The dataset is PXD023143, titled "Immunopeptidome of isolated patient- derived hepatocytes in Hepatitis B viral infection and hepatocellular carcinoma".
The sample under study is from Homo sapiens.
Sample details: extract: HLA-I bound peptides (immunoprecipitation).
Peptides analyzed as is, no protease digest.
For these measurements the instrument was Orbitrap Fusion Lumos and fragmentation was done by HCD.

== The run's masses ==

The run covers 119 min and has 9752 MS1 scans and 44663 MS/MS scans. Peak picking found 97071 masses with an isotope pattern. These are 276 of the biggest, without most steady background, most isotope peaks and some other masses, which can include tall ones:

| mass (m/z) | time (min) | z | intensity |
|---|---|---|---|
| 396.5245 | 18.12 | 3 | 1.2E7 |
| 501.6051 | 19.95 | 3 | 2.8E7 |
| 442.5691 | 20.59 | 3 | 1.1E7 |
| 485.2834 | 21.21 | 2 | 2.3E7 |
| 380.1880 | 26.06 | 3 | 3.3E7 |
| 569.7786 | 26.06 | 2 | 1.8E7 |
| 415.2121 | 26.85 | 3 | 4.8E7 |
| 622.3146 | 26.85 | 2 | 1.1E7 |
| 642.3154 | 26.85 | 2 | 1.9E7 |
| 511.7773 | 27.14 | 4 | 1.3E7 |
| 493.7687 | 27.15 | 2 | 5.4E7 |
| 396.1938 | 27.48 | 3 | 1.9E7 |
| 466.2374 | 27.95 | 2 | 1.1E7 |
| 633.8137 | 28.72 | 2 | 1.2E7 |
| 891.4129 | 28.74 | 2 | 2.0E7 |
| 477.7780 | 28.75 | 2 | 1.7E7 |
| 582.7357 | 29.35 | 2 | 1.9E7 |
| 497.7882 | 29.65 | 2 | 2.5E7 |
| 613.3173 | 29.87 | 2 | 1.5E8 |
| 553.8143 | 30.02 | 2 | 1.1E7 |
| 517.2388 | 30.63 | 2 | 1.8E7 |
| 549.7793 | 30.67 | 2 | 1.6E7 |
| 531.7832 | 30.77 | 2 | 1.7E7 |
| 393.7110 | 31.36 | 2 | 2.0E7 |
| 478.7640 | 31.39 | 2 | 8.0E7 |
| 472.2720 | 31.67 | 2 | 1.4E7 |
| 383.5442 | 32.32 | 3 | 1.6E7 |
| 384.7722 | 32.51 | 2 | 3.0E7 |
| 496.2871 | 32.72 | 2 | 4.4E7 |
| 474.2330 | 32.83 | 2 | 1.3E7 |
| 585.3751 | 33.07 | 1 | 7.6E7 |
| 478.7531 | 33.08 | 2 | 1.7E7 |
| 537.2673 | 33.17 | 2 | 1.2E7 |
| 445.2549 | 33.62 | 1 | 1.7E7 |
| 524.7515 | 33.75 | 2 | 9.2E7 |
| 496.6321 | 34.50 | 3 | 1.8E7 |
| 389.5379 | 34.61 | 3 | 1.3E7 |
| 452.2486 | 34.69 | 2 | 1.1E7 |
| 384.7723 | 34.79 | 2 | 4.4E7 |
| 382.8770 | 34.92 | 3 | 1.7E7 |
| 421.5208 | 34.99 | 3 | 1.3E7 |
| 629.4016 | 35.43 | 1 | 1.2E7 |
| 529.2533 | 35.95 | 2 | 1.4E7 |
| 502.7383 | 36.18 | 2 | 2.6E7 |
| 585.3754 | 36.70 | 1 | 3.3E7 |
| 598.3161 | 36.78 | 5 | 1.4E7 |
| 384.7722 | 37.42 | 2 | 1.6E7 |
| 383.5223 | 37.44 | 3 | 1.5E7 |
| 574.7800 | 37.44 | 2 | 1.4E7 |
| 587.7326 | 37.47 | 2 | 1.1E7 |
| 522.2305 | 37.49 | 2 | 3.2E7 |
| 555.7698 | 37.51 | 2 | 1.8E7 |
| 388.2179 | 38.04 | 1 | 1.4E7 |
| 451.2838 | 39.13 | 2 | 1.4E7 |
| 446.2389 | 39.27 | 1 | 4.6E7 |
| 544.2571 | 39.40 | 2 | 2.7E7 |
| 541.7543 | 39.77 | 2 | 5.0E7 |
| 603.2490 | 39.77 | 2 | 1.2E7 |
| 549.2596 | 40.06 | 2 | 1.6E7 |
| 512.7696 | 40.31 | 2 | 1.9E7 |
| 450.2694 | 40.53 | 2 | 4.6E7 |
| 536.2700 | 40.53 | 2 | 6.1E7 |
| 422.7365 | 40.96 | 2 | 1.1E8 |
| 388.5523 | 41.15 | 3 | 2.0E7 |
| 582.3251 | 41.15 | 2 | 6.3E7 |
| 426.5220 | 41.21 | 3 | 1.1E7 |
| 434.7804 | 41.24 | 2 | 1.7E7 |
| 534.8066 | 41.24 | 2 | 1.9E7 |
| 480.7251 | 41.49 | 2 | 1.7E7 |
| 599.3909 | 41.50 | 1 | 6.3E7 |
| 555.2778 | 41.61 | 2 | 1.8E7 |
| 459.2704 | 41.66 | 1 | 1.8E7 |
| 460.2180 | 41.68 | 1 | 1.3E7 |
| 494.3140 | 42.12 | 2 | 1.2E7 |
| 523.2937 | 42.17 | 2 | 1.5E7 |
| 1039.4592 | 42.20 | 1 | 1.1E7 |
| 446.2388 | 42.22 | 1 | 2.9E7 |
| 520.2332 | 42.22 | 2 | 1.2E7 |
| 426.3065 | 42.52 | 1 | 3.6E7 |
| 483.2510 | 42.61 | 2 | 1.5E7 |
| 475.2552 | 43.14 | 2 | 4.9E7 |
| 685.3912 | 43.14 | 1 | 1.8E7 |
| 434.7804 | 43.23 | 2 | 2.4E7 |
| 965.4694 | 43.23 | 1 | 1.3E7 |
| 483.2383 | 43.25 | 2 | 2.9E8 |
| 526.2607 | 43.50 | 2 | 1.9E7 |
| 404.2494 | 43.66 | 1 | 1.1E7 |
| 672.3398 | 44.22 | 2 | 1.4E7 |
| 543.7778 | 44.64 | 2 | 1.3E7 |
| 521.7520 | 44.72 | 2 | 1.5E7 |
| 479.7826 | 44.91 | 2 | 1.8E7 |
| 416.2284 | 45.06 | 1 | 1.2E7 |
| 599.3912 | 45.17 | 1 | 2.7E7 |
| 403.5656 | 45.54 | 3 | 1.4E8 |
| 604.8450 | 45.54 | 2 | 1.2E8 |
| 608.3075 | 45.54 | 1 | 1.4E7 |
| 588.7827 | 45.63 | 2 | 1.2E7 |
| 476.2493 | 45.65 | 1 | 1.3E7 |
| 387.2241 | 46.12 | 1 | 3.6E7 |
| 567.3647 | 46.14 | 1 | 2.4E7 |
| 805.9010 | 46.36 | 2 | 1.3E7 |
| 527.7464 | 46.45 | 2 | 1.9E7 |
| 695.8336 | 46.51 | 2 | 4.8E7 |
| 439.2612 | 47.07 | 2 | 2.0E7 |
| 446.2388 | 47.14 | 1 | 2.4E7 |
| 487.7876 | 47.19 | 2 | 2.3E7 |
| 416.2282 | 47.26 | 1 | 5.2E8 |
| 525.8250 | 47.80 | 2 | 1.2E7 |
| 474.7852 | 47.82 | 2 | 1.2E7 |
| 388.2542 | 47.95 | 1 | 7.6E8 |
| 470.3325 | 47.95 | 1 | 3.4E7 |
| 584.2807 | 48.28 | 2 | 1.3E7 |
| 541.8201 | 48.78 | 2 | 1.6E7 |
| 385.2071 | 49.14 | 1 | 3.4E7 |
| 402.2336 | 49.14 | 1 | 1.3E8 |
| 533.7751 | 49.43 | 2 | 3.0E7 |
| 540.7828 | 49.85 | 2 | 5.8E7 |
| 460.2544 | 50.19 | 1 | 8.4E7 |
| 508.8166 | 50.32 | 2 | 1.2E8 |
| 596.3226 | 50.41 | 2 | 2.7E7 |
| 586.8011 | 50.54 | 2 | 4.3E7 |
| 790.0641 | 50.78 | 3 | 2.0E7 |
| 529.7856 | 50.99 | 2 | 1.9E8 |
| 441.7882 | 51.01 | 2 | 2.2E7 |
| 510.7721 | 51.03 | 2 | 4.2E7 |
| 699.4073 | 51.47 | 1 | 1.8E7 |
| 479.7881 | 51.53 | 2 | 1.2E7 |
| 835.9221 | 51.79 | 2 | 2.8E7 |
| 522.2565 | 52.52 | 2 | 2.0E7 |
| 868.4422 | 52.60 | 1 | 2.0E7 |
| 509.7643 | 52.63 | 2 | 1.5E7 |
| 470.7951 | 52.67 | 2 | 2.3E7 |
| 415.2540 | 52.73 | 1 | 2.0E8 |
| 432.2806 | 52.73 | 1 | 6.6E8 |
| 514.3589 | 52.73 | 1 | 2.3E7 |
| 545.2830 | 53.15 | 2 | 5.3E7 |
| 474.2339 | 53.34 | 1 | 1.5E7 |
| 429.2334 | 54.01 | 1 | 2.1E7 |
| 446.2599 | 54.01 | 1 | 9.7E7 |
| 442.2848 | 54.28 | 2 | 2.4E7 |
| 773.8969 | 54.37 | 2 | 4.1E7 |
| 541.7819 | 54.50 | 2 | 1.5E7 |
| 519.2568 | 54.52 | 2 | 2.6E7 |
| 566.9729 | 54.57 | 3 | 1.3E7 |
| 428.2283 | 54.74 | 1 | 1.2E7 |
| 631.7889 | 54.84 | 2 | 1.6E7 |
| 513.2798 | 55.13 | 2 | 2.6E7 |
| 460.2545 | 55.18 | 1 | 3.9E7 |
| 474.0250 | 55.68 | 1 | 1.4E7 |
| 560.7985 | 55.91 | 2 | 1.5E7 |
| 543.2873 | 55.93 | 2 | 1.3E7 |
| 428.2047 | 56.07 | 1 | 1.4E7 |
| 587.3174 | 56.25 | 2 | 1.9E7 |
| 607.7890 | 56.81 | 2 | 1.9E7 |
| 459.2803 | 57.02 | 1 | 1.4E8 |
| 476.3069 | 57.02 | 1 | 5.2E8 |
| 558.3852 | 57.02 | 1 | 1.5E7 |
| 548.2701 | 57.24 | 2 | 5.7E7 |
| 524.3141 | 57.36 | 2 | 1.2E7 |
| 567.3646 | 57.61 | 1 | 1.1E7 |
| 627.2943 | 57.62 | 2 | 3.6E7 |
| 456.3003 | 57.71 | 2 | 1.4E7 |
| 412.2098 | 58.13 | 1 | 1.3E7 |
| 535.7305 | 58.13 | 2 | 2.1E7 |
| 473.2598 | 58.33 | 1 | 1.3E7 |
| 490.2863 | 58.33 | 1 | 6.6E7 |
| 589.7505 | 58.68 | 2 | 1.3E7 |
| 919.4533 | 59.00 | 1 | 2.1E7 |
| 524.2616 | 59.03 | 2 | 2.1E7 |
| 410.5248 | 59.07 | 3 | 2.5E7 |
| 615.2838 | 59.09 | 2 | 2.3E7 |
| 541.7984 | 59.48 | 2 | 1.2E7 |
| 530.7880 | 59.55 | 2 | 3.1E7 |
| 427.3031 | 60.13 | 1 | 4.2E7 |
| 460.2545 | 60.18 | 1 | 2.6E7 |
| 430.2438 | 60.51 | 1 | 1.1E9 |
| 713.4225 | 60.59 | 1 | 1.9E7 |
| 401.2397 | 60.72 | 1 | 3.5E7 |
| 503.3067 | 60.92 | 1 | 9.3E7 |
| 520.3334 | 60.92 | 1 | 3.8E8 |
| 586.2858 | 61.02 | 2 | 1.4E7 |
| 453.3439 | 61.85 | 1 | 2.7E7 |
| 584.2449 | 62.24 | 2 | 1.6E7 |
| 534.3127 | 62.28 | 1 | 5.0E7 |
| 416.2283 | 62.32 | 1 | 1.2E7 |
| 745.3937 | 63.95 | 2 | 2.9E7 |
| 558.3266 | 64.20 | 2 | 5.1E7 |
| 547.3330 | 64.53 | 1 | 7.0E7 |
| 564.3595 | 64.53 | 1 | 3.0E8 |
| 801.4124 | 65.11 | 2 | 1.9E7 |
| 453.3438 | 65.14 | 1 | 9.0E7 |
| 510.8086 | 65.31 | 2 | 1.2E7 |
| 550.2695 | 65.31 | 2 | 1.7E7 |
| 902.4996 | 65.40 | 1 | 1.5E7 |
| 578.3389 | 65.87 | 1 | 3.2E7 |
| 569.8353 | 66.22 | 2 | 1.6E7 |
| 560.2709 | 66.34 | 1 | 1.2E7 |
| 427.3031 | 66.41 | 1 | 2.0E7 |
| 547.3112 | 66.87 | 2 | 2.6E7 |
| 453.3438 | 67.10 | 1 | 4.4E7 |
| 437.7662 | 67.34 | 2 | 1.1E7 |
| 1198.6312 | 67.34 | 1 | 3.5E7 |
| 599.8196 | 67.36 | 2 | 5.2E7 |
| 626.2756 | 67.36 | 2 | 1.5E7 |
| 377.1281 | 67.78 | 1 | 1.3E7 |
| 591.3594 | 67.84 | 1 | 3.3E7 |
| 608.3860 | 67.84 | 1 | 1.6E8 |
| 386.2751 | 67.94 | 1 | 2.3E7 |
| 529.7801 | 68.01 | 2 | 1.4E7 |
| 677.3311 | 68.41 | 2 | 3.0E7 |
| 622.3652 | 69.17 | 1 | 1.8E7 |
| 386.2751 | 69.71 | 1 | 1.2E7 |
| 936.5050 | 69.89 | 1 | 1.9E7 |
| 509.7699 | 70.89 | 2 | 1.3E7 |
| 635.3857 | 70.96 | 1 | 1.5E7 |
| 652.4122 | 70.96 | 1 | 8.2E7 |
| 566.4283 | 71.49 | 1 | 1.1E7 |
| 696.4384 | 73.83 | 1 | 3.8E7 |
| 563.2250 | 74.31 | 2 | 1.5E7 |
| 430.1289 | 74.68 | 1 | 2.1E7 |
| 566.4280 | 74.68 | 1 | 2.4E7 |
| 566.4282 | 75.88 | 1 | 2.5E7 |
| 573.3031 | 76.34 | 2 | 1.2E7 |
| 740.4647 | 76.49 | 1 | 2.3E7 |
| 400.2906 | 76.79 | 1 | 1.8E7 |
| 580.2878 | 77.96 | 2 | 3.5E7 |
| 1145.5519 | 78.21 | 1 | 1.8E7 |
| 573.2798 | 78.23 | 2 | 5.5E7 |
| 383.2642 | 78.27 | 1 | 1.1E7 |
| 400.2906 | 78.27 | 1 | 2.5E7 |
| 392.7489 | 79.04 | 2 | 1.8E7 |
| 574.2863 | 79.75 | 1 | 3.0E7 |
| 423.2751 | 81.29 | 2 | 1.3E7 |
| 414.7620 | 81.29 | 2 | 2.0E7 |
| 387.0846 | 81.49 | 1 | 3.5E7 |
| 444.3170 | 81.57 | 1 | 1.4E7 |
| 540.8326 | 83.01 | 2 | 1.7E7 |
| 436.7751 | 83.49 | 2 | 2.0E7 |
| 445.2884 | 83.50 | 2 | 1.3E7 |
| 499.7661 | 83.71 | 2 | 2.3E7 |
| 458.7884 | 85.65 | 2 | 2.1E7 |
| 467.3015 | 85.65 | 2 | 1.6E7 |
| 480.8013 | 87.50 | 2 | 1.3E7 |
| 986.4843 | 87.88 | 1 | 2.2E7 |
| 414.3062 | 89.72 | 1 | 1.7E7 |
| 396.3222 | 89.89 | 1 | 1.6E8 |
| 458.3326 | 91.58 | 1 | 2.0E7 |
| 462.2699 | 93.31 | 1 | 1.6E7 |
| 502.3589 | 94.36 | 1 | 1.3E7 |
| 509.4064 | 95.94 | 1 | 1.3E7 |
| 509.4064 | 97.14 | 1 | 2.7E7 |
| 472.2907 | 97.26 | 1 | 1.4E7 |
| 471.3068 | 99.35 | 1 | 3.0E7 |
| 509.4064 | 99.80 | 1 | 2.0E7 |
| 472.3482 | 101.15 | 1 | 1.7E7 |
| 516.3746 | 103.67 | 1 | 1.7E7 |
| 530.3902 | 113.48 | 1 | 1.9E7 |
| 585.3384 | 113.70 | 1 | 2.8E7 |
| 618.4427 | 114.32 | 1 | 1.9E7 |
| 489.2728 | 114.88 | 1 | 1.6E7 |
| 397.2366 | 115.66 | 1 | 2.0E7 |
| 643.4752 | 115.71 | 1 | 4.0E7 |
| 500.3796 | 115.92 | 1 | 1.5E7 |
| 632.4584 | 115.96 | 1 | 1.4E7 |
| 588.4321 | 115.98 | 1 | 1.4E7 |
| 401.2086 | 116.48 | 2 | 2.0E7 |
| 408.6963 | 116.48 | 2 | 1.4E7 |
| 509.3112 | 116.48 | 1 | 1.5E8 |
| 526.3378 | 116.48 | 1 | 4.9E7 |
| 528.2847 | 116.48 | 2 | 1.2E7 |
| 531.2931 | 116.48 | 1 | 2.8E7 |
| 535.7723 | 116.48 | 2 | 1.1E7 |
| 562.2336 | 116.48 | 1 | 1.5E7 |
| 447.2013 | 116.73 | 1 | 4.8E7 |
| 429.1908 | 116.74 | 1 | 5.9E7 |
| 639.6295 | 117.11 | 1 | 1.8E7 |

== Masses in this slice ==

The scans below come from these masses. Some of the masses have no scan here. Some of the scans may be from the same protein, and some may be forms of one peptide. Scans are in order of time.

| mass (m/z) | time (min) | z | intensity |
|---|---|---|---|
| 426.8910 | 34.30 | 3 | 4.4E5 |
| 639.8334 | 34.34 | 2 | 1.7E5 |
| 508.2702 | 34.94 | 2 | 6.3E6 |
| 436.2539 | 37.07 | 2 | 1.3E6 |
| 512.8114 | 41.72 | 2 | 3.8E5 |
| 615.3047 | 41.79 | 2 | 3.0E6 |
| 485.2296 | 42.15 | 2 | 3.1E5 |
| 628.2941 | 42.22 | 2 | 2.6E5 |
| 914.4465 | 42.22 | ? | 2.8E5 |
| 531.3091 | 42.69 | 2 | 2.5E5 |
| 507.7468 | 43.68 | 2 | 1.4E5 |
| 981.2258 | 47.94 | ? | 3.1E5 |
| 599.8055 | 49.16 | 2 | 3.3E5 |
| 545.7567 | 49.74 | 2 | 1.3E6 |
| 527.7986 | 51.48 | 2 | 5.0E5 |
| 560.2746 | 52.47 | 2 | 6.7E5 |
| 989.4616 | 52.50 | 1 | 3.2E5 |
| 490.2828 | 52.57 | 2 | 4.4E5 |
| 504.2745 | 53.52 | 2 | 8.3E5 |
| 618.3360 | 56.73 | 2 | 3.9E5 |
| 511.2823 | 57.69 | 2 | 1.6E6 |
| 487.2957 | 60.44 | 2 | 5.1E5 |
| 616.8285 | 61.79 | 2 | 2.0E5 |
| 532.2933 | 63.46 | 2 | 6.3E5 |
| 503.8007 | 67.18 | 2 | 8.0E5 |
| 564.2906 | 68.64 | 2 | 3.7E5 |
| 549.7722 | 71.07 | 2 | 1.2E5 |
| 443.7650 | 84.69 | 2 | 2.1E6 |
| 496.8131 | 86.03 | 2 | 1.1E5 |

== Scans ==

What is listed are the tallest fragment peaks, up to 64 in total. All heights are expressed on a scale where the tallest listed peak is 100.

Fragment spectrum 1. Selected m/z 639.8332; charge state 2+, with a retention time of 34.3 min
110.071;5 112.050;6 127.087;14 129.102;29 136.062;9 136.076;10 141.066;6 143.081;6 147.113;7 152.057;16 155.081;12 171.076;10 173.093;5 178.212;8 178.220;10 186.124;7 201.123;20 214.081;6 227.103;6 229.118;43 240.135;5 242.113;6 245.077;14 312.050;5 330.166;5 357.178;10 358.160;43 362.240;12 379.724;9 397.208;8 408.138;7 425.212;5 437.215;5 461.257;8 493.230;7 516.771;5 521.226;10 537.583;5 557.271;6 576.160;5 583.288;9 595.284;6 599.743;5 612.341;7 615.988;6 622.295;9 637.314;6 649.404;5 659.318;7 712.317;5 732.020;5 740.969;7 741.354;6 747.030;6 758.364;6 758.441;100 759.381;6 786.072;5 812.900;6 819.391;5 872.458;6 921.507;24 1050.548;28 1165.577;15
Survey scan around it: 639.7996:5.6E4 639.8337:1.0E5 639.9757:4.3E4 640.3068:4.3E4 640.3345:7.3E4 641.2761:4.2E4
Proposed sequence: LDEYPEAVSKK
Posterior probability: 99%
Source protein: Hydroxysteroid dehydrogenase-like protein 2 (HSDL2, Q6YN16)
Interpreted peaks:
129.10	y1-H2O
136.08	imm(Y)
147.11	y1
201.12	a2
227.10	int PE
229.12	b2
245.08	int DE
330.17	a3
358.16	b3
362.24	y3
379.72	y7(2+)
397.21	int PEAV
408.14	int DEY
461.26	y8(2+)
493.23	a4
516.77	y9-H2O(2+)
521.23	b4
583.29	y10(2+)
758.44	y7
921.51	y8
1050.55	y9
1165.58	y10

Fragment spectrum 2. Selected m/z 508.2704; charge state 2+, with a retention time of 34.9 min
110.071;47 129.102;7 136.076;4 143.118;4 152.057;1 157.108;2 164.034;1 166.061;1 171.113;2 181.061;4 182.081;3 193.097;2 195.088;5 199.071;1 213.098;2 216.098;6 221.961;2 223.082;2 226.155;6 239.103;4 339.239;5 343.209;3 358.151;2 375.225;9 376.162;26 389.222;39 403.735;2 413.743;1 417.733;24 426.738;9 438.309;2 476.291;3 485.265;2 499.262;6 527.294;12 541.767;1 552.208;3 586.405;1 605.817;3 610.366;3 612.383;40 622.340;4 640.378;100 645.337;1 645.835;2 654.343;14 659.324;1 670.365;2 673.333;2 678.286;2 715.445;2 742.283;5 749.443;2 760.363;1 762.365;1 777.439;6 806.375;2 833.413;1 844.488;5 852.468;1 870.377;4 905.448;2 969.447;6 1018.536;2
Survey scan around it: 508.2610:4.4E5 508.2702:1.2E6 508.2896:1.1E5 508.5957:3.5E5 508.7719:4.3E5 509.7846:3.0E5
Proposed sequence: RVSPSIHGY
Posterior probability: 99%
Source protein: Transcriptional and immune response regulator (TCIM, Q9NR00)
Interpreted peaks:
110.07	imm(H)
136.08	imm(Y)
182.08	y1
195.09	int HG
239.10	y2
343.21	b3
358.15	y3-H2O
376.16	y3
389.22	b7(2+)
417.73	b8(2+)
499.26	prec-H2O(2+)
527.29	b5
612.38	a6
640.38	b6
673.33	y6
749.44	a7
760.36	y7
777.44	b7

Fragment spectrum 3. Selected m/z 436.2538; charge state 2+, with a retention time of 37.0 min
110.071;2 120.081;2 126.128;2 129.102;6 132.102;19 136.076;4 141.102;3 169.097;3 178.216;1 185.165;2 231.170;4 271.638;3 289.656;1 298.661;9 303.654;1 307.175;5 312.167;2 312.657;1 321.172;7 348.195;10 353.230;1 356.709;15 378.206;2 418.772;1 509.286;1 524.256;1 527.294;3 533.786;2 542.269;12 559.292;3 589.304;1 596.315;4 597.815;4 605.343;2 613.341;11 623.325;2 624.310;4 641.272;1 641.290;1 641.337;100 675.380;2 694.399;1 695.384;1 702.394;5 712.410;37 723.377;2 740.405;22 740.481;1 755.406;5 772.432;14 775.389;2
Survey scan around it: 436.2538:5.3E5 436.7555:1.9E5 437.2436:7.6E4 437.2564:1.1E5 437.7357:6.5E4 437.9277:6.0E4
Proposed sequence: VPRSSNVL
Posterior probability: 99%
Source protein: V-type proton ATPase subunit C 1 (ATP6V1C1, P21283)
Interpreted peaks:
132.10	y1
231.17	y2
312.17	b6-H2O(2+)
312.66	b6-NH3(2+)
321.17	b6(2+)
353.23	b3
378.21	y7-NH3(2+)
509.29	b5-H2O
527.29	b5
542.27	int PRSSN
613.34	a6
623.33	b6-H2O
624.31	b6-NH3
641.34	b6
675.38	y6
712.41	a7
723.38	b7-NH3
740.41	b7
755.41	y7-NH3
772.43	y7

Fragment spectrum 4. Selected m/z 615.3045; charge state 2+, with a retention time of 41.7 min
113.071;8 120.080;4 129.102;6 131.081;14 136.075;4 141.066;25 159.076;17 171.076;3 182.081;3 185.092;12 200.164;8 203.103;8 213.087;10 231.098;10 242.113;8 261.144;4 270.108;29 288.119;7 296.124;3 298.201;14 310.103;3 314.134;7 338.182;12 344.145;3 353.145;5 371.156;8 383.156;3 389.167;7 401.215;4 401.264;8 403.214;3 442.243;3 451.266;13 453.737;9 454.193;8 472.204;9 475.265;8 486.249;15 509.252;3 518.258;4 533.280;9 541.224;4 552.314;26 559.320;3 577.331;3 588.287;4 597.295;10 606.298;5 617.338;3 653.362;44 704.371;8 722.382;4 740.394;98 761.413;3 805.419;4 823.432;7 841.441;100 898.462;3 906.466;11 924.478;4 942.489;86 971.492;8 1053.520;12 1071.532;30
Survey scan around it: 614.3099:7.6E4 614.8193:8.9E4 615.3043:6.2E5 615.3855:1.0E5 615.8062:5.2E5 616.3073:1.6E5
Proposed sequence: GTETTSTTLRY
Posterior probability: 99%
Source protein: Cytochrome P450 2E1 (CYP2E1, P05181) (or a close relative)
Interpreted peaks:
131.08	a2
136.08	imm(Y)
141.07	b2-H2O
159.08	b2
182.08	y1
185.09	int TT-H2O
203.10	int TT
213.09	int TE-H2O
231.10	int TE
270.11	b3-H2O
288.12	b3
338.18	y2
371.16	b4-H2O
389.17	b4
451.27	y3
472.20	b5-H2O
552.31	y4
606.30	prec-H2O(2+)
653.36	y5
722.38	y6-H2O
740.39	y6
823.43	y7-H2O
841.44	y7
924.48	y8-H2O
942.49	y8
1053.52	y9-H2O
1071.53	y9

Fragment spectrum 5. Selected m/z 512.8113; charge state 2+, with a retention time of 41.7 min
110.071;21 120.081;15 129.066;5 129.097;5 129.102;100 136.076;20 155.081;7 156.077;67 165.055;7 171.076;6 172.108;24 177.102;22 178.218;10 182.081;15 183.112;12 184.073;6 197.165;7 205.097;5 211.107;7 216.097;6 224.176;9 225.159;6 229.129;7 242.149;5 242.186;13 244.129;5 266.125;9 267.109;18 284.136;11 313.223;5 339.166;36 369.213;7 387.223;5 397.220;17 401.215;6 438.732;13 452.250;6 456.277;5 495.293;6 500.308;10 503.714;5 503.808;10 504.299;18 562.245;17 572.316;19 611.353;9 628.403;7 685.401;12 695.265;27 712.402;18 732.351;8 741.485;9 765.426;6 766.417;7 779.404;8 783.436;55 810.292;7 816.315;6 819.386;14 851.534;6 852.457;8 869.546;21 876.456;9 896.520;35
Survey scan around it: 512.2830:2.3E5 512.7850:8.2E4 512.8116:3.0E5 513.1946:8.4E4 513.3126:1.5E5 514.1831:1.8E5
Proposed sequence: KLATTILQH
Posterior probability: 99%
Source protein: DNA-dependent protein kinase catalytic subunit (PRKDC, P78527)
Interpreted peaks:
110.07	imm(H)
156.08	y1
224.18	b2-H2O
225.16	b2-NH3
242.15	int LQ
242.19	b2
266.13	y2-H2O
267.11	y2-NH3
284.14	y2
313.22	b3
387.22	int LATT
397.22	y3
503.81	prec-H2O(2+)
504.30	prec-NH3(2+)
611.35	y5
628.40	b6
712.40	y6
741.49	b7
765.43	y7-H2O
766.42	y7-NH3
783.44	y7
851.53	b8-H2O
869.55	b8
896.52	y8

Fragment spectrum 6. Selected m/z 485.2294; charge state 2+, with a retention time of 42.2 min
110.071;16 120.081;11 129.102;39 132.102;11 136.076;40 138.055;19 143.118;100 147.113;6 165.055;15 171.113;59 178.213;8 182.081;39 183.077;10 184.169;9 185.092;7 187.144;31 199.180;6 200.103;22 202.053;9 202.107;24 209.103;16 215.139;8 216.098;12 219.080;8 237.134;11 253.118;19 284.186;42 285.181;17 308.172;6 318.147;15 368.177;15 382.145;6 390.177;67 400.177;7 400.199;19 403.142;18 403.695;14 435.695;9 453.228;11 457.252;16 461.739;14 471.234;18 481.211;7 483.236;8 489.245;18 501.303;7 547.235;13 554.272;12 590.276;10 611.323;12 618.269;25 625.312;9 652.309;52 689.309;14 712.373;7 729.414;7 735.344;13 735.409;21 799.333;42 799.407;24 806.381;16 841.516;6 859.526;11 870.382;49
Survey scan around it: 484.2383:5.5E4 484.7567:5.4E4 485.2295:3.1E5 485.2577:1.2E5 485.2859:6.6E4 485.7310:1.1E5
Proposed sequence: VAM(ox)YVHAY
Posterior probability: 99%
Source protein: Proteasome subunit alpha type-3 (PSMA3, P25788)
Interpreted peaks:
110.07	imm(H)
136.08	imm(Y)
143.12	a2
171.11	b2
182.08	y1
209.10	int HA
219.08	int AM(ox)
237.13	int VH
253.12	y2
308.17	int VHA
318.15	b3
368.18	y6-CH4SO(2+)
382.15	int AM(ox)Y
390.18	y3
400.18	y6(2+)
400.20	int YVH
403.70	y7-CH4SO(2+)
435.70	y7(2+)
453.23	prec-CH4SO(2+)
471.23	y4-H2O
481.21	b4
489.25	y4
547.24	int M(ox)YVH
652.31	y5
735.34	y6-CH4SO
806.38	y7-CH4SO
870.38	y7

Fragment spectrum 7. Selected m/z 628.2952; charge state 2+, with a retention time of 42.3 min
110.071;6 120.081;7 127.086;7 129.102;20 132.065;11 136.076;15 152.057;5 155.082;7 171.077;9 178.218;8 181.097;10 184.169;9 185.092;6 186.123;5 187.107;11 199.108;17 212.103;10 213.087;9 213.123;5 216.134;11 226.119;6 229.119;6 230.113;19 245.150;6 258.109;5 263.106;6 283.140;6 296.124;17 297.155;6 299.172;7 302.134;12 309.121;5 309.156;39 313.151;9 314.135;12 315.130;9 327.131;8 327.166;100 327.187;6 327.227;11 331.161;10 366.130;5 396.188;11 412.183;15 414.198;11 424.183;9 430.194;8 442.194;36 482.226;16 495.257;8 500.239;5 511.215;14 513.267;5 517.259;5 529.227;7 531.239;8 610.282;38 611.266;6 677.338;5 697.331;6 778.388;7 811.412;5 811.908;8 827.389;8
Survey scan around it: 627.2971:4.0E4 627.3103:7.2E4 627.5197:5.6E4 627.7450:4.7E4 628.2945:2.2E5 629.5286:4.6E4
Proposed sequence: unknown

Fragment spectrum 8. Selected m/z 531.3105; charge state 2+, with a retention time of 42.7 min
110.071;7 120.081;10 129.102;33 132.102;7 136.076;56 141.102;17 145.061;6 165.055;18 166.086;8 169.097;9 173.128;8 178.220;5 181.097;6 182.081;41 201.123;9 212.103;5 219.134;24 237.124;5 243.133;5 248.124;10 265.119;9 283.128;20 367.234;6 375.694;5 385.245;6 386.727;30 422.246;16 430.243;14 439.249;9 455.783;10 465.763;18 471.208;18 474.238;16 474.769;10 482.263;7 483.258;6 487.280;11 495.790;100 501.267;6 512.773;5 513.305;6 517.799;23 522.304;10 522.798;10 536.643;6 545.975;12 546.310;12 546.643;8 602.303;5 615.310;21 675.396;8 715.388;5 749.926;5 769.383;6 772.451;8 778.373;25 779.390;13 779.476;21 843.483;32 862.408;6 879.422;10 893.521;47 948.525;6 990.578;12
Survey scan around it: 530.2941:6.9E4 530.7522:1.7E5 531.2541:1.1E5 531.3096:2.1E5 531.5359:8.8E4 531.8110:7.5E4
Proposed sequence: APNYRLKSL
Posterior probability: 99%
Source protein: Transcription initiation factor TFIID subunit 9B (TAF9B, Q9HBM6) (or a close relative)
Interpreted peaks:
132.10	y1
136.08	imm(Y)
141.10	a2
169.10	b2
201.12	y2-H2O
212.10	int PN
219.13	y2
422.25	b7(2+)
465.76	b8(2+)
487.28	y8-NH3(2+)
495.79	y8(2+)
522.30	prec-H2O(2+)
522.80	prec-NH3(2+)
602.30	b5
715.39	b6
772.45	int PNYRLK
779.48	y6
843.48	b7
893.52	y7
990.58	y8

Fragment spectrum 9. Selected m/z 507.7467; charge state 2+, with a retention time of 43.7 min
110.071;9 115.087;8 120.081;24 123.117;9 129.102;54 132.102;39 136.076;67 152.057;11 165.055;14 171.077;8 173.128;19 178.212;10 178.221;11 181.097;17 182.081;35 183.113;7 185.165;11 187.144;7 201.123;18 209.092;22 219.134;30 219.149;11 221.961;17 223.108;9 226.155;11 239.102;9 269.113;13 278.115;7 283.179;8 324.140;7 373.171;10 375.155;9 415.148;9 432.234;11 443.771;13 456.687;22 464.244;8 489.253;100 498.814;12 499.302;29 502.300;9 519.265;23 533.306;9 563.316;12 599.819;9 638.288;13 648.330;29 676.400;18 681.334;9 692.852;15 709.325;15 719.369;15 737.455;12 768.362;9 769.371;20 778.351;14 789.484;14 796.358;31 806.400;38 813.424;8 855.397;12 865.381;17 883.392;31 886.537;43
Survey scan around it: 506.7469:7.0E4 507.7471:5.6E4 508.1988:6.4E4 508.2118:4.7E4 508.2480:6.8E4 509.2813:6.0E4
Proposed sequence: (pyro)-QPSADRASSL
Posterior probability: 99%
Source protein: Pleckstrin homology domain-containing family O member 1 (PLEKHO1, Q53GL0)
Interpreted peaks:
132.10	y1
181.10	a2
201.12	y2-H2O
209.09	b2
219.13	y2
278.12	b3-H2O
533.31	y5
638.29	b6
648.33	y6
681.33	a7
709.33	b7
719.37	y7
768.36	a8
778.35	b8-H2O
796.36	b8
806.40	y8
855.40	a9
865.38	b9-H2O
883.39	b9

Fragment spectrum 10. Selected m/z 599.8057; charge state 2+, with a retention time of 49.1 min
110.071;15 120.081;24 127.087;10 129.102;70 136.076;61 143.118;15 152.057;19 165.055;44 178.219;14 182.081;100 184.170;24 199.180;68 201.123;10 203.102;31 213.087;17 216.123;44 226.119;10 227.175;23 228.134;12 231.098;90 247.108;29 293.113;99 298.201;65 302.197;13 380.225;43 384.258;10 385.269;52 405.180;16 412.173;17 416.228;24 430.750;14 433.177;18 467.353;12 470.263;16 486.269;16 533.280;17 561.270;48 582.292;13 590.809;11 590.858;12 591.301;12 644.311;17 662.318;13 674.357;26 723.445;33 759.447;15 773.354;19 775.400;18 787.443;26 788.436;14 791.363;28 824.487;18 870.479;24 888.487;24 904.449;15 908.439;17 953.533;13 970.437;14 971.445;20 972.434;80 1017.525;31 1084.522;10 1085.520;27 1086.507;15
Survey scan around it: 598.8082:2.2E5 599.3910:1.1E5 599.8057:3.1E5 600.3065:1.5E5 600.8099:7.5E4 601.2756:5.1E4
Proposed sequence: ILKDM(ox)GITEY
Posterior probability: 99%
Source protein: Transcription initiation factor TFIID subunit 9B (TAF9B, Q9HBM6) (or a close relative)
Interpreted peaks:
136.08	imm(Y)
182.08	y1
199.18	a2
227.18	b2
293.11	y2-H2O
412.17	y3
433.18	int DM(ox)GI
674.36	b6
723.45	b7-CH4SO
759.45	a7
787.44	b7
824.49	b8-CH4SO
870.48	b8-H2O
888.49	b8
908.44	y8-CH4SO
953.53	b9-CH4SO
972.43	y8
1017.53	b9
1085.52	y9

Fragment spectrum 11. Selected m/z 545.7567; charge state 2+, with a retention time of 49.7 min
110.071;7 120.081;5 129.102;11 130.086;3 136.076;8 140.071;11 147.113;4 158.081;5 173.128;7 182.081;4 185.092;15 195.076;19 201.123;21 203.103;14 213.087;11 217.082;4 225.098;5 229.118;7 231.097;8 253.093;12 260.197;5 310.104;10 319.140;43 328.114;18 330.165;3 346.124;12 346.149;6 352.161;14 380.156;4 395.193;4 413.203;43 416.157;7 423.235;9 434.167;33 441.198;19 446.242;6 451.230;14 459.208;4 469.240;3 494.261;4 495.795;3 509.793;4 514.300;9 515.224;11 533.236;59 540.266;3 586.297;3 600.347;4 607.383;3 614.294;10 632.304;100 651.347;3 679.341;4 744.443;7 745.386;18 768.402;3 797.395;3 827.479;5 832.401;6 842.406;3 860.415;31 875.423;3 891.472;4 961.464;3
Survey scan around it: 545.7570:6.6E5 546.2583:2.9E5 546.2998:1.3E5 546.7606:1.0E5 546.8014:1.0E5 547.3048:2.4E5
Proposed sequence: ETDIVVDHY
Posterior probability: 99%
Source protein: Heat shock protein 75 kDa, mitochondrial (TRAP1, Q12931)
Interpreted peaks:
110.07	imm(H)
136.08	imm(Y)
182.08	y1
203.10	a2
213.09	b2-H2O
217.08	int TD
225.10	int DH-CO
229.12	int DI
231.10	b2
253.09	int DH
319.14	y2
328.11	b3-H2O
330.17	int TDI
346.12	b3
352.16	int VDH
416.16	y3-H2O
434.17	y3
441.20	b4-H2O
451.23	int VVDH
459.21	b4
515.22	y4-H2O
533.24	y4
540.27	b5-H2O
614.29	y5-H2O
632.30	y5
745.39	y6
842.41	y7-H2O
860.42	y7
961.46	y8
Likely also present: SLM(ox)HSFILK/2 at m/z 546.30, with y1 147.11, b2 201.12, y2 260.20, y5 607.38, y6 744.44, b7 832.40, y7 891.47

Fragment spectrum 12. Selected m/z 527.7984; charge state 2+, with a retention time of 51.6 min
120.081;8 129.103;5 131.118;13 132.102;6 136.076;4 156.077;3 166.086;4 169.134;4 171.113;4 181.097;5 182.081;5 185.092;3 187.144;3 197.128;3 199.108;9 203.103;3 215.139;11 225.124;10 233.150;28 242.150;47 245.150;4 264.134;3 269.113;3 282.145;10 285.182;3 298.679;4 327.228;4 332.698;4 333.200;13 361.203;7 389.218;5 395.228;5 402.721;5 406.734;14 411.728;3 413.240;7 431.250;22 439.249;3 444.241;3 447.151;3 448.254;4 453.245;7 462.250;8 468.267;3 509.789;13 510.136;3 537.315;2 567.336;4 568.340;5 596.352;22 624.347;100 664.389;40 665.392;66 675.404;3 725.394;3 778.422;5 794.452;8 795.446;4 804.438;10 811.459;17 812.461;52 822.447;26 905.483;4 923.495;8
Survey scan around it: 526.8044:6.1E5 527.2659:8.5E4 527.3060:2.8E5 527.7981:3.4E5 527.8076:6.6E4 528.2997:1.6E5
Proposed sequence: SPRSPVPTTL
Posterior probability: 99%
Source protein: Tensin-2 (TNS2, Q63HR2)
Interpreted peaks:
132.10	y1
185.09	b2
215.14	y2-H2O
233.15	y2
361.20	b7(2+)
395.23	int PVPT
402.72	b8-H2O(2+)
411.73	b8(2+)
413.24	y4-H2O
431.25	y4
453.25	b9-H2O(2+)
462.25	b9(2+)
537.32	int PRSPV
596.35	a6
624.35	b6
794.45	a8
804.44	b8-H2O
822.45	b8
905.48	b9-H2O
923.50	b9
Likely also present: LQFPVGRVH/2 at m/z 526.80, with y1 156.08, b2 242.15, b3 389.22, y4 468.27, y5 567.34, y6 664.39, y7 811.46

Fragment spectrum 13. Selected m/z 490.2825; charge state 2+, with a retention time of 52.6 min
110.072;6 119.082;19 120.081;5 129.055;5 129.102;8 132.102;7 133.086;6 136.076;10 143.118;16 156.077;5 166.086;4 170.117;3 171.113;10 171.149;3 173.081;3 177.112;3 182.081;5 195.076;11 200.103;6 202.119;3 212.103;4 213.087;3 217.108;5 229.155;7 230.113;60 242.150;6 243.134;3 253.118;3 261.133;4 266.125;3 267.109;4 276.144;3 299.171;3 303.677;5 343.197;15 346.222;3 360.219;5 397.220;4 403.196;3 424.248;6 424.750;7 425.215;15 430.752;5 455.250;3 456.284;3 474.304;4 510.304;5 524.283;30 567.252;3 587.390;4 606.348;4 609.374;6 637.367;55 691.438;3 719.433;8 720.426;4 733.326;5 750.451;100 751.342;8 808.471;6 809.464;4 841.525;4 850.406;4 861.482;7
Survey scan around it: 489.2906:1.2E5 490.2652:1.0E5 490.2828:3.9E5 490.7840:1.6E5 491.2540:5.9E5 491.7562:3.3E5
Proposed sequence: TQLLVSRY
Posterior probability: 95%
Source protein: Peflin (PEF1, Q9UBV8)
Interpreted peaks:
136.08	imm(Y)
182.08	y1
202.12	a2
212.10	b2-H2O
213.09	b2-NH3
230.11	b2
242.15	int QL
343.20	b3
425.22	y3
430.75	y7-H2O(2+)
456.28	b4
524.28	y4
637.37	y5
750.45	y6
861.48	y7-NH3

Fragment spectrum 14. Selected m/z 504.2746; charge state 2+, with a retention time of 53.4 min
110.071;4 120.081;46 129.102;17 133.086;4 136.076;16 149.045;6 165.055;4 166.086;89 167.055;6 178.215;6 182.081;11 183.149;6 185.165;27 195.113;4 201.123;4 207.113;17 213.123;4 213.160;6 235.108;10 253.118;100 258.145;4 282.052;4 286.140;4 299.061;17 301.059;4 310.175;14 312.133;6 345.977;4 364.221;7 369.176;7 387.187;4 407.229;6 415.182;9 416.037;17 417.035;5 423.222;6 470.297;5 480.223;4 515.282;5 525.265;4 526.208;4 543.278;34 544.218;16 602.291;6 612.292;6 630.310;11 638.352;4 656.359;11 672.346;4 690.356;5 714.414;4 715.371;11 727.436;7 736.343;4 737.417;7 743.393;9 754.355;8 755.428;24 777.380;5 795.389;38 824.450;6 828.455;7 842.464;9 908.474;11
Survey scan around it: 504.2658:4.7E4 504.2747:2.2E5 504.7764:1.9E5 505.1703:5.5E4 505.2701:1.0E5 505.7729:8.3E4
Proposed sequence: VLKEEGVSF
Posterior probability: 99%
Source protein: DNA-dependent protein kinase catalytic subunit (PRKDC, P78527)
Interpreted peaks:
120.08	imm(F)
166.09	y1
185.17	a2
213.16	b2
235.11	y2-H2O
253.12	y2
258.15	int KE
286.14	int EGV
369.18	int KEE-H2O
387.19	int KEE
415.18	int EEGV
470.30	b4
638.35	b6-H2O
656.36	b6
727.44	a7
737.42	b7-H2O
755.43	b7
777.38	y7-H2O
795.39	y7
824.45	b8-H2O
842.46	b8
908.47	y8

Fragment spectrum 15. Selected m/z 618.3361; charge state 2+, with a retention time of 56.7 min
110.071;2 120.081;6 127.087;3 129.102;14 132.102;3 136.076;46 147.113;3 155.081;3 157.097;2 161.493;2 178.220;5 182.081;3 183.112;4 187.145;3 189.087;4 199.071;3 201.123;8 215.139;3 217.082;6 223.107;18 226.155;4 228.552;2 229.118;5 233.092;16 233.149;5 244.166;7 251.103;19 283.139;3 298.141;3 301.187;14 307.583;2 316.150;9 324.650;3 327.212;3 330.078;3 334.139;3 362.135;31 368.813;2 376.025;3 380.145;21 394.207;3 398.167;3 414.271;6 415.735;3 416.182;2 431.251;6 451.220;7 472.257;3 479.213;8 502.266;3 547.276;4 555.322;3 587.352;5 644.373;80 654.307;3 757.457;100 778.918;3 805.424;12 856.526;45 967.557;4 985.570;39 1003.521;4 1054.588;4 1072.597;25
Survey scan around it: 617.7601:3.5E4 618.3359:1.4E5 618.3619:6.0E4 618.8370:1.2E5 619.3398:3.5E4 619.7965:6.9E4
Proposed sequence: YSEVLGRPTTL
Posterior probability: 99%
Source protein: UDP-glucuronosyltransferase 2B4 (UGT2B4, P06133) (or a close relative)
Interpreted peaks:
132.10	y1
136.08	imm(Y)
189.09	int SE-CO
199.07	int SE-H2O
201.12	int EV-CO
215.14	y2-H2O
217.08	int SE
223.11	a2
229.12	int EV
233.09	b2-H2O
233.15	y2
251.10	b2
298.14	int SEV-H2O
316.15	int SEV
327.21	int LGR
362.14	b3-H2O
380.15	b3
394.21	b7-H2O(2+)
431.25	y4
451.22	a4
479.21	b4
502.27	b9(2+)
587.35	y5
644.37	y6
757.46	y7
805.42	b7
856.53	y8
967.56	y9-H2O
985.57	y9
1003.52	b9
1054.59	y10-H2O
1072.60	y10

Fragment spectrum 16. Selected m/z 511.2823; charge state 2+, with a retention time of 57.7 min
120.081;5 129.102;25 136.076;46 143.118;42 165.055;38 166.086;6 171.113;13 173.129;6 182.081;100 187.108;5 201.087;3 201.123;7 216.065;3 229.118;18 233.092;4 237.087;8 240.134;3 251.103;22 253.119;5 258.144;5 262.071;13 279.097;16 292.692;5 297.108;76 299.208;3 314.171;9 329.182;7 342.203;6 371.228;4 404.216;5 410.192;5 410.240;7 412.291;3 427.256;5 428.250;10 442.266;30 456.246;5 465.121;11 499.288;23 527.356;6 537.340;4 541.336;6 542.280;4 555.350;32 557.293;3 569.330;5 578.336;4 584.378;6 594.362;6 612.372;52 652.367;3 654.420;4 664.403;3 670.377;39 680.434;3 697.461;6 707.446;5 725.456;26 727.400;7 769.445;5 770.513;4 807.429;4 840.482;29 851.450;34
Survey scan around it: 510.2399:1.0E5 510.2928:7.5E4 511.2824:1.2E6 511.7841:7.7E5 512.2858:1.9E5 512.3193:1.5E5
Proposed sequence: AVKEALLDY
Posterior probability: 99%
Source protein: Cytochrome P450 2E1 (CYP2E1, P05181)
Interpreted peaks:
136.08	imm(Y)
143.12	a2
171.11	b2
182.08	y1
201.09	int EA
201.12	int LD-CO
229.12	int LD
240.13	int KE-H2O
258.14	int KE
279.10	y2-H2O
297.11	y2
299.21	b3
314.17	int EAL
329.18	int KEA
342.20	int LLD
410.19	y3
410.24	b4-H2O
427.26	int EALL
428.25	b4
442.27	int KEAL
499.29	b5
584.38	a6
594.36	b6-H2O
612.37	b6
697.46	a7
707.45	b7-H2O
725.46	b7
840.48	b8
851.45	y7

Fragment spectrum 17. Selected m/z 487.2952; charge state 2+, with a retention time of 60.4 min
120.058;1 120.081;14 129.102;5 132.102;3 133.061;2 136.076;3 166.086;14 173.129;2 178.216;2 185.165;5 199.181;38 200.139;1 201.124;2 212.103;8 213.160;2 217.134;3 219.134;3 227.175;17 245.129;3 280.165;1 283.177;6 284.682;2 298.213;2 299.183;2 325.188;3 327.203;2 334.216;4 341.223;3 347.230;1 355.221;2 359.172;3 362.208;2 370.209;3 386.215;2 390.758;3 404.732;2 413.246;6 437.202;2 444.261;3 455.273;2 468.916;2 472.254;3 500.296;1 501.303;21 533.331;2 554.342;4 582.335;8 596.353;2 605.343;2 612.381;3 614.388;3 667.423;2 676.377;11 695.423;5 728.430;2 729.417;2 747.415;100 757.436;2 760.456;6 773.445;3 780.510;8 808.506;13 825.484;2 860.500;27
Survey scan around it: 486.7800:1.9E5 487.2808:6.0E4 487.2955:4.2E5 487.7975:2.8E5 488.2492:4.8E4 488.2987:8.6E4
Proposed sequence: ILAARSPVF
Posterior probability: 99%
Source protein: Speckle-type POZ protein (SPOP, O43791)
Interpreted peaks:
120.08	imm(F)
166.09	y1
199.18	a2
227.18	b2
298.21	b3
299.18	int AAR
355.22	b7(2+)
362.21	y3
386.22	int AARS
605.34	y5
612.38	b6
676.38	y6
747.42	y7
780.51	a8
808.51	b8
860.50	y8

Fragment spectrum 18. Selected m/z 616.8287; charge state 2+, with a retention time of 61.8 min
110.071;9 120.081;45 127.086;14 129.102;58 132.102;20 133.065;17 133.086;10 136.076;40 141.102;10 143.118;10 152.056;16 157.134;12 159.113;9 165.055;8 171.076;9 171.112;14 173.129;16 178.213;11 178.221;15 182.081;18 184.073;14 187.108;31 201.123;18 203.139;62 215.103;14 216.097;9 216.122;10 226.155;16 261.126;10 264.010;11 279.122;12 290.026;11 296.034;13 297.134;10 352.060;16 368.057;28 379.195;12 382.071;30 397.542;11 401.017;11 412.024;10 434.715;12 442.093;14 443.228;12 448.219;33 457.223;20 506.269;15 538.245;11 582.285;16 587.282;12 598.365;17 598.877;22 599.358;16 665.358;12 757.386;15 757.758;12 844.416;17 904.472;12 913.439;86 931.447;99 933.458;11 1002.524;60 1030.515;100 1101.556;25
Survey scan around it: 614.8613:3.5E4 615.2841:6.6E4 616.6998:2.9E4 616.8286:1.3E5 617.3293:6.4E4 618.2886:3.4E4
Proposed sequence: DVSRELGSSVAL
Posterior probability: 98%
Source protein: Heat shock protein 75 kDa, mitochondrial (TRAP1, Q12931)
Interpreted peaks:
132.10	y1
187.11	a2
203.14	y2
215.10	b2
379.20	b7(2+)
457.22	b9-H2O(2+)
587.28	b5
757.39	b7
844.42	b8
913.44	b9-H2O
931.45	b9
1002.52	a10
1030.52	b10
1101.56	b11

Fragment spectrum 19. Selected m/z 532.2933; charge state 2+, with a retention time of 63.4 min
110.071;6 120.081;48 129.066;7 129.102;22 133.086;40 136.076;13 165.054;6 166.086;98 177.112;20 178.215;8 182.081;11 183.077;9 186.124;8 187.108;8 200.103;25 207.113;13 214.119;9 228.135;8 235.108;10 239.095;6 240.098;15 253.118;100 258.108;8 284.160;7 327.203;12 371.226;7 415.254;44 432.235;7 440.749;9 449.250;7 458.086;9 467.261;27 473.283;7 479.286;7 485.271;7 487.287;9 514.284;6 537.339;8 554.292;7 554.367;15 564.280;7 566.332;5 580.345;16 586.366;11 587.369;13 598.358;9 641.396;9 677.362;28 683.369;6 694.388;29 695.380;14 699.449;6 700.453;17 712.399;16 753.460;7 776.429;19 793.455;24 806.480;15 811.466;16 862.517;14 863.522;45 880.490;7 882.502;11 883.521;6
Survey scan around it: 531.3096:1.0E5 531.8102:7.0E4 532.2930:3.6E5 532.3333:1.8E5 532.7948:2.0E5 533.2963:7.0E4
Proposed sequence: EQKVLNVSF
Posterior probability: 99%
Source protein: Alpha-parvin (PARVA, Q9NVD7)
Interpreted peaks:
120.08	imm(F)
166.09	y1
186.12	int NV-CO
187.11	int VS
214.12	int NV
228.14	int LN
235.11	y2-H2O
240.10	b2-H2O
253.12	y2
258.11	b2
327.20	int VLN
440.75	b8-H2O(2+)
467.26	b4-H2O
485.27	b4
580.35	b5-H2O
598.36	b5
694.39	b6-H2O
712.40	b6
793.46	b7-H2O
806.48	y7
811.47	b7
880.49	b8-H2O
Likely also present: AQYLINARL/2 at m/z 531.31, with b2 200.10, y4 473.28, y5 586.37, y6 699.45, y7 862.52

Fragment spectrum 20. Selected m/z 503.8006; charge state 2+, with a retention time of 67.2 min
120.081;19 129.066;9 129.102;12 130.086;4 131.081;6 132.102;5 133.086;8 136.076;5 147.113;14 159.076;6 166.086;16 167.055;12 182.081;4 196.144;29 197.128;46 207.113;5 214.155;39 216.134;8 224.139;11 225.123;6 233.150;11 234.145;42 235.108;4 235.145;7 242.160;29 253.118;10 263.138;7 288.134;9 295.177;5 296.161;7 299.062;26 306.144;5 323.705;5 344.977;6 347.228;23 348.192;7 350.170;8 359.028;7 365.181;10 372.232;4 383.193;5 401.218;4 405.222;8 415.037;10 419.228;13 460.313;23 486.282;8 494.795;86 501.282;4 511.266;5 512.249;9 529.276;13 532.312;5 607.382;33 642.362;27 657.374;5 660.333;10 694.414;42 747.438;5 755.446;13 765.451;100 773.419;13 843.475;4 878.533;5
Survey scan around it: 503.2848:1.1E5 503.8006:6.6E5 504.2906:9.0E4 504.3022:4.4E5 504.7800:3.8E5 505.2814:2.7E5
Proposed sequence: QIASFLLSK
Posterior probability: 99%
Source protein: Inositol 1,4,5-trisphosphate receptor-interacting protein (ITPRIP, Q8IWB1)
Interpreted peaks:
120.08	imm(F)
129.10	y1-H2O
130.09	y1-NH3
131.08	int AS-CO
147.11	y1
159.08	int AS
207.11	int SF-CO
214.16	a2
216.13	y2-H2O
224.14	b2-H2O
225.12	b2-NH3
234.15	y2
235.11	int SF
288.13	int ASF-H2O
295.18	b3-H2O
296.16	b3-NH3
306.14	int ASF
347.23	y3
348.19	int SFL
383.19	b4-NH3
419.23	int IASF
460.31	y4
494.80	prec-H2O(2+)
529.28	b5-H2O
607.38	y5
642.36	b6-H2O
694.41	y6
747.44	y7-H2O
755.45	b7-H2O
765.45	y7
878.53	y8

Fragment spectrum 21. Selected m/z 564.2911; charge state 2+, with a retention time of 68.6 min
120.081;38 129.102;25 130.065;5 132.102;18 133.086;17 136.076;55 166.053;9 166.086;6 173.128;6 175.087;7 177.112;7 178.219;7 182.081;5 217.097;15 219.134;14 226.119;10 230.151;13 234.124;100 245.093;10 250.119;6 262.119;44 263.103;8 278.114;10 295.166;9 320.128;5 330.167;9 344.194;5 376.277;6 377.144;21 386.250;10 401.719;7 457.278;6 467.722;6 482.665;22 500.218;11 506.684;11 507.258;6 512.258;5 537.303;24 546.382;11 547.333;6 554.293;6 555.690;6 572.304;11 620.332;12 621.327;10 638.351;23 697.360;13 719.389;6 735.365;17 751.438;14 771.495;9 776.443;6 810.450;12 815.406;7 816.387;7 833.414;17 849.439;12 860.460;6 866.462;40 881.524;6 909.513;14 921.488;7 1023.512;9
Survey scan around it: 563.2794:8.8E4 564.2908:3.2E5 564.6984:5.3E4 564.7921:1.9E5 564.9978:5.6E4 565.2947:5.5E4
Proposed sequence: NFDLTKNYL
Posterior probability: 99%
Source protein: Nck-associated protein 1 (NCKAP1, Q9Y2A7)
Interpreted peaks:
120.08	imm(F)
132.10	y1
136.08	imm(Y)
230.15	int TK
234.12	a2
245.09	b2-NH3
250.12	int NY-CO
262.12	b2
263.10	int FD
278.11	int NY
295.17	y2
330.17	int DLT
344.19	int TKN
377.14	b3
457.28	int LTKN
507.26	int TKNY
537.30	y4
621.33	y5-NH3
638.35	y5
751.44	y6
815.41	b7-H2O
816.39	b7-NH3
833.41	b7
849.44	y7-NH3
866.46	y7

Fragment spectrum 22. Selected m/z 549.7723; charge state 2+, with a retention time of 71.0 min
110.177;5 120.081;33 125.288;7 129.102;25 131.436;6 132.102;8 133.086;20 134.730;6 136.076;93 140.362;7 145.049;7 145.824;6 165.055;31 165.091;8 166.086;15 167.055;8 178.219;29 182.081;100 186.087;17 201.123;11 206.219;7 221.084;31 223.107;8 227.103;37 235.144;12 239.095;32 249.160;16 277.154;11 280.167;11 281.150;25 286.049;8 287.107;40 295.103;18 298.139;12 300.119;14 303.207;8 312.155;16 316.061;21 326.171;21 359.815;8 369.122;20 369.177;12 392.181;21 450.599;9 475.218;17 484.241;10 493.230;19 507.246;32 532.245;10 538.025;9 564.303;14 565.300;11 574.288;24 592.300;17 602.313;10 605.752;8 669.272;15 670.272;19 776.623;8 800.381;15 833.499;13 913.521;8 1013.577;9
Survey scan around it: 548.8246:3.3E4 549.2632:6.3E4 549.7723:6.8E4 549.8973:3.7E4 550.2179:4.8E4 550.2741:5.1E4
Proposed sequence: YLDTVPEVY
Posterior probability: 99%
Source protein: DNA-dependent protein kinase catalytic subunit (PRKDC, P78527)
Interpreted peaks:
136.08	imm(Y)
182.08	y1
249.16	a2
277.15	b2
281.15	y2
326.17	int VPE
392.18	b3
475.22	b4-H2O
493.23	b4
507.25	y4
564.30	a5
574.29	b5-H2O
592.30	b5
800.38	b7-H2O

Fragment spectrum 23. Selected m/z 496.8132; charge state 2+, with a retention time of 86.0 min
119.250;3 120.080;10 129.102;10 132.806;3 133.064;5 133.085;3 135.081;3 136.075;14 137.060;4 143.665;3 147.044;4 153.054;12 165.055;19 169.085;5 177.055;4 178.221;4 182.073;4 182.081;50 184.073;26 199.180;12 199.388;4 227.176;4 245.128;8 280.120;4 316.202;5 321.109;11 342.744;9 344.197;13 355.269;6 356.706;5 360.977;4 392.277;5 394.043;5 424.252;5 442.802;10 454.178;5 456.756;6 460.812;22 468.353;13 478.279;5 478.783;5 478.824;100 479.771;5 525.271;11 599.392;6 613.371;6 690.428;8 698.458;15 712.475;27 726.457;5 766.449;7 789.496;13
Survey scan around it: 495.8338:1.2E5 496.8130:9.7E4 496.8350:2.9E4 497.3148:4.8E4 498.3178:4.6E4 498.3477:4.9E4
Proposed sequence: LLKIPFVY
Posterior probability: 80%
Source protein: UDP-glucuronosyltransferase 2B4 (UGT2B4, P06133), if the peptide is right
Interpreted peaks:
120.08	imm(F)
136.08	imm(Y)
182.08	y1
199.18	a2
227.18	b2
344.20	int PFV
355.27	b3
468.35	b4
525.27	y4
712.48	b6
766.45	y6

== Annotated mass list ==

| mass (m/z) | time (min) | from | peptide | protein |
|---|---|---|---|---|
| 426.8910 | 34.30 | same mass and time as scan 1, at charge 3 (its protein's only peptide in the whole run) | LDEYPEAVSKK | HSDL2 (rests on one peptide) |
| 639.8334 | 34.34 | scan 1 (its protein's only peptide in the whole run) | LDEYPEAVSKK | HSDL2 (rests on one peptide) |
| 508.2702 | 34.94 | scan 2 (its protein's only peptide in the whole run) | RVSPSIHGY | TCIM (rests on one peptide) |
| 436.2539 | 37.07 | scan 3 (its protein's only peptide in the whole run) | VPRSSNVL | ATP6V1C1 (rests on one peptide) |
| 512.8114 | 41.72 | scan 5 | KLATTILQH | PRKDC |
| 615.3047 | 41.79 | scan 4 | GTETTSTTLRY | CYP2E1 (or a close relative) |
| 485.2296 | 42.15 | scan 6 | VAM(ox)YVHAY | PSMA3 |
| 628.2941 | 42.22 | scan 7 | unlabelled | - |
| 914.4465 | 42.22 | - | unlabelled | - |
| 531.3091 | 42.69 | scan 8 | APNYRLKSL | TAF9B (or a close relative) |
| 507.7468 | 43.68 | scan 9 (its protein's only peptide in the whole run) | (pyro)-QPSADRASSL | PLEKHO1 (rests on one peptide) |
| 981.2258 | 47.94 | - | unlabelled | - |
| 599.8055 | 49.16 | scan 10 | ILKDM(ox)GITEY | TAF9B (or a close relative) |
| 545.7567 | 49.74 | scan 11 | ETDIVVDHY | TRAP1 |
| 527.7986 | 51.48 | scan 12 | SPRSPVPTTL | TNS2 |
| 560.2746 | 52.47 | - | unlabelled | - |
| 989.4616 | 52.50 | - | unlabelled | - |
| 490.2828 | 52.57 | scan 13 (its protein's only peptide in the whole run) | TQLLVSRY | PEF1 (rests on one peptide) |
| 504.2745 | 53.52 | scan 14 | VLKEEGVSF | PRKDC |
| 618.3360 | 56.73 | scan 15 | YSEVLGRPTTL | UGT2B4 (or a close relative) |
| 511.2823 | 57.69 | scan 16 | AVKEALLDY | CYP2E1 |
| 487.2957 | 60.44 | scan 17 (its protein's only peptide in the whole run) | ILAARSPVF | SPOP (rests on one peptide) |
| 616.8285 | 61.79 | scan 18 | DVSRELGSSVAL | TRAP1 |
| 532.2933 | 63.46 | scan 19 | EQKVLNVSF | PARVA |
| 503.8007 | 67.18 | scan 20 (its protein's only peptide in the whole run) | QIASFLLSK | ITPRIP (rests on one peptide) |
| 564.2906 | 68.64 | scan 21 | NFDLTKNYL | NCKAP1 |
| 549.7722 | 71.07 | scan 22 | YLDTVPEVY | PRKDC |
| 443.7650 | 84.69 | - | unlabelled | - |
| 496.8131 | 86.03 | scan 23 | LLKIPFVY (uncertain) | UGT2B4, if the peptide is right |

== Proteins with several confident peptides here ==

- Scans 4 and 16: 2 peptides of Cytochrome P450 2E1 (CYP2E1, P05181). These scans cover residues 85-93 and 300-310 of its 493 residues. 1 of the peptides could also come from a close relative.
- Scans 5, 14 and 22: 3 peptides of DNA-dependent protein kinase catalytic subunit (PRKDC, P78527). These scans cover residues 423-431, 1211-1219 and 1617-1625 of its 4128 residues.
- Scans 8 and 10: 2 peptides of Transcription initiation factor TFIID subunit 9B (TAF9B, Q9HBM6). These scans cover residues 22-31 and 124-132 of its 251 residues. Each could also come from a close relative.
- Scans 11 and 18: 2 peptides of Heat shock protein 75 kDa, mitochondrial (TRAP1, Q12931). These scans cover residues 354-365 and 551-559 of its 704 residues.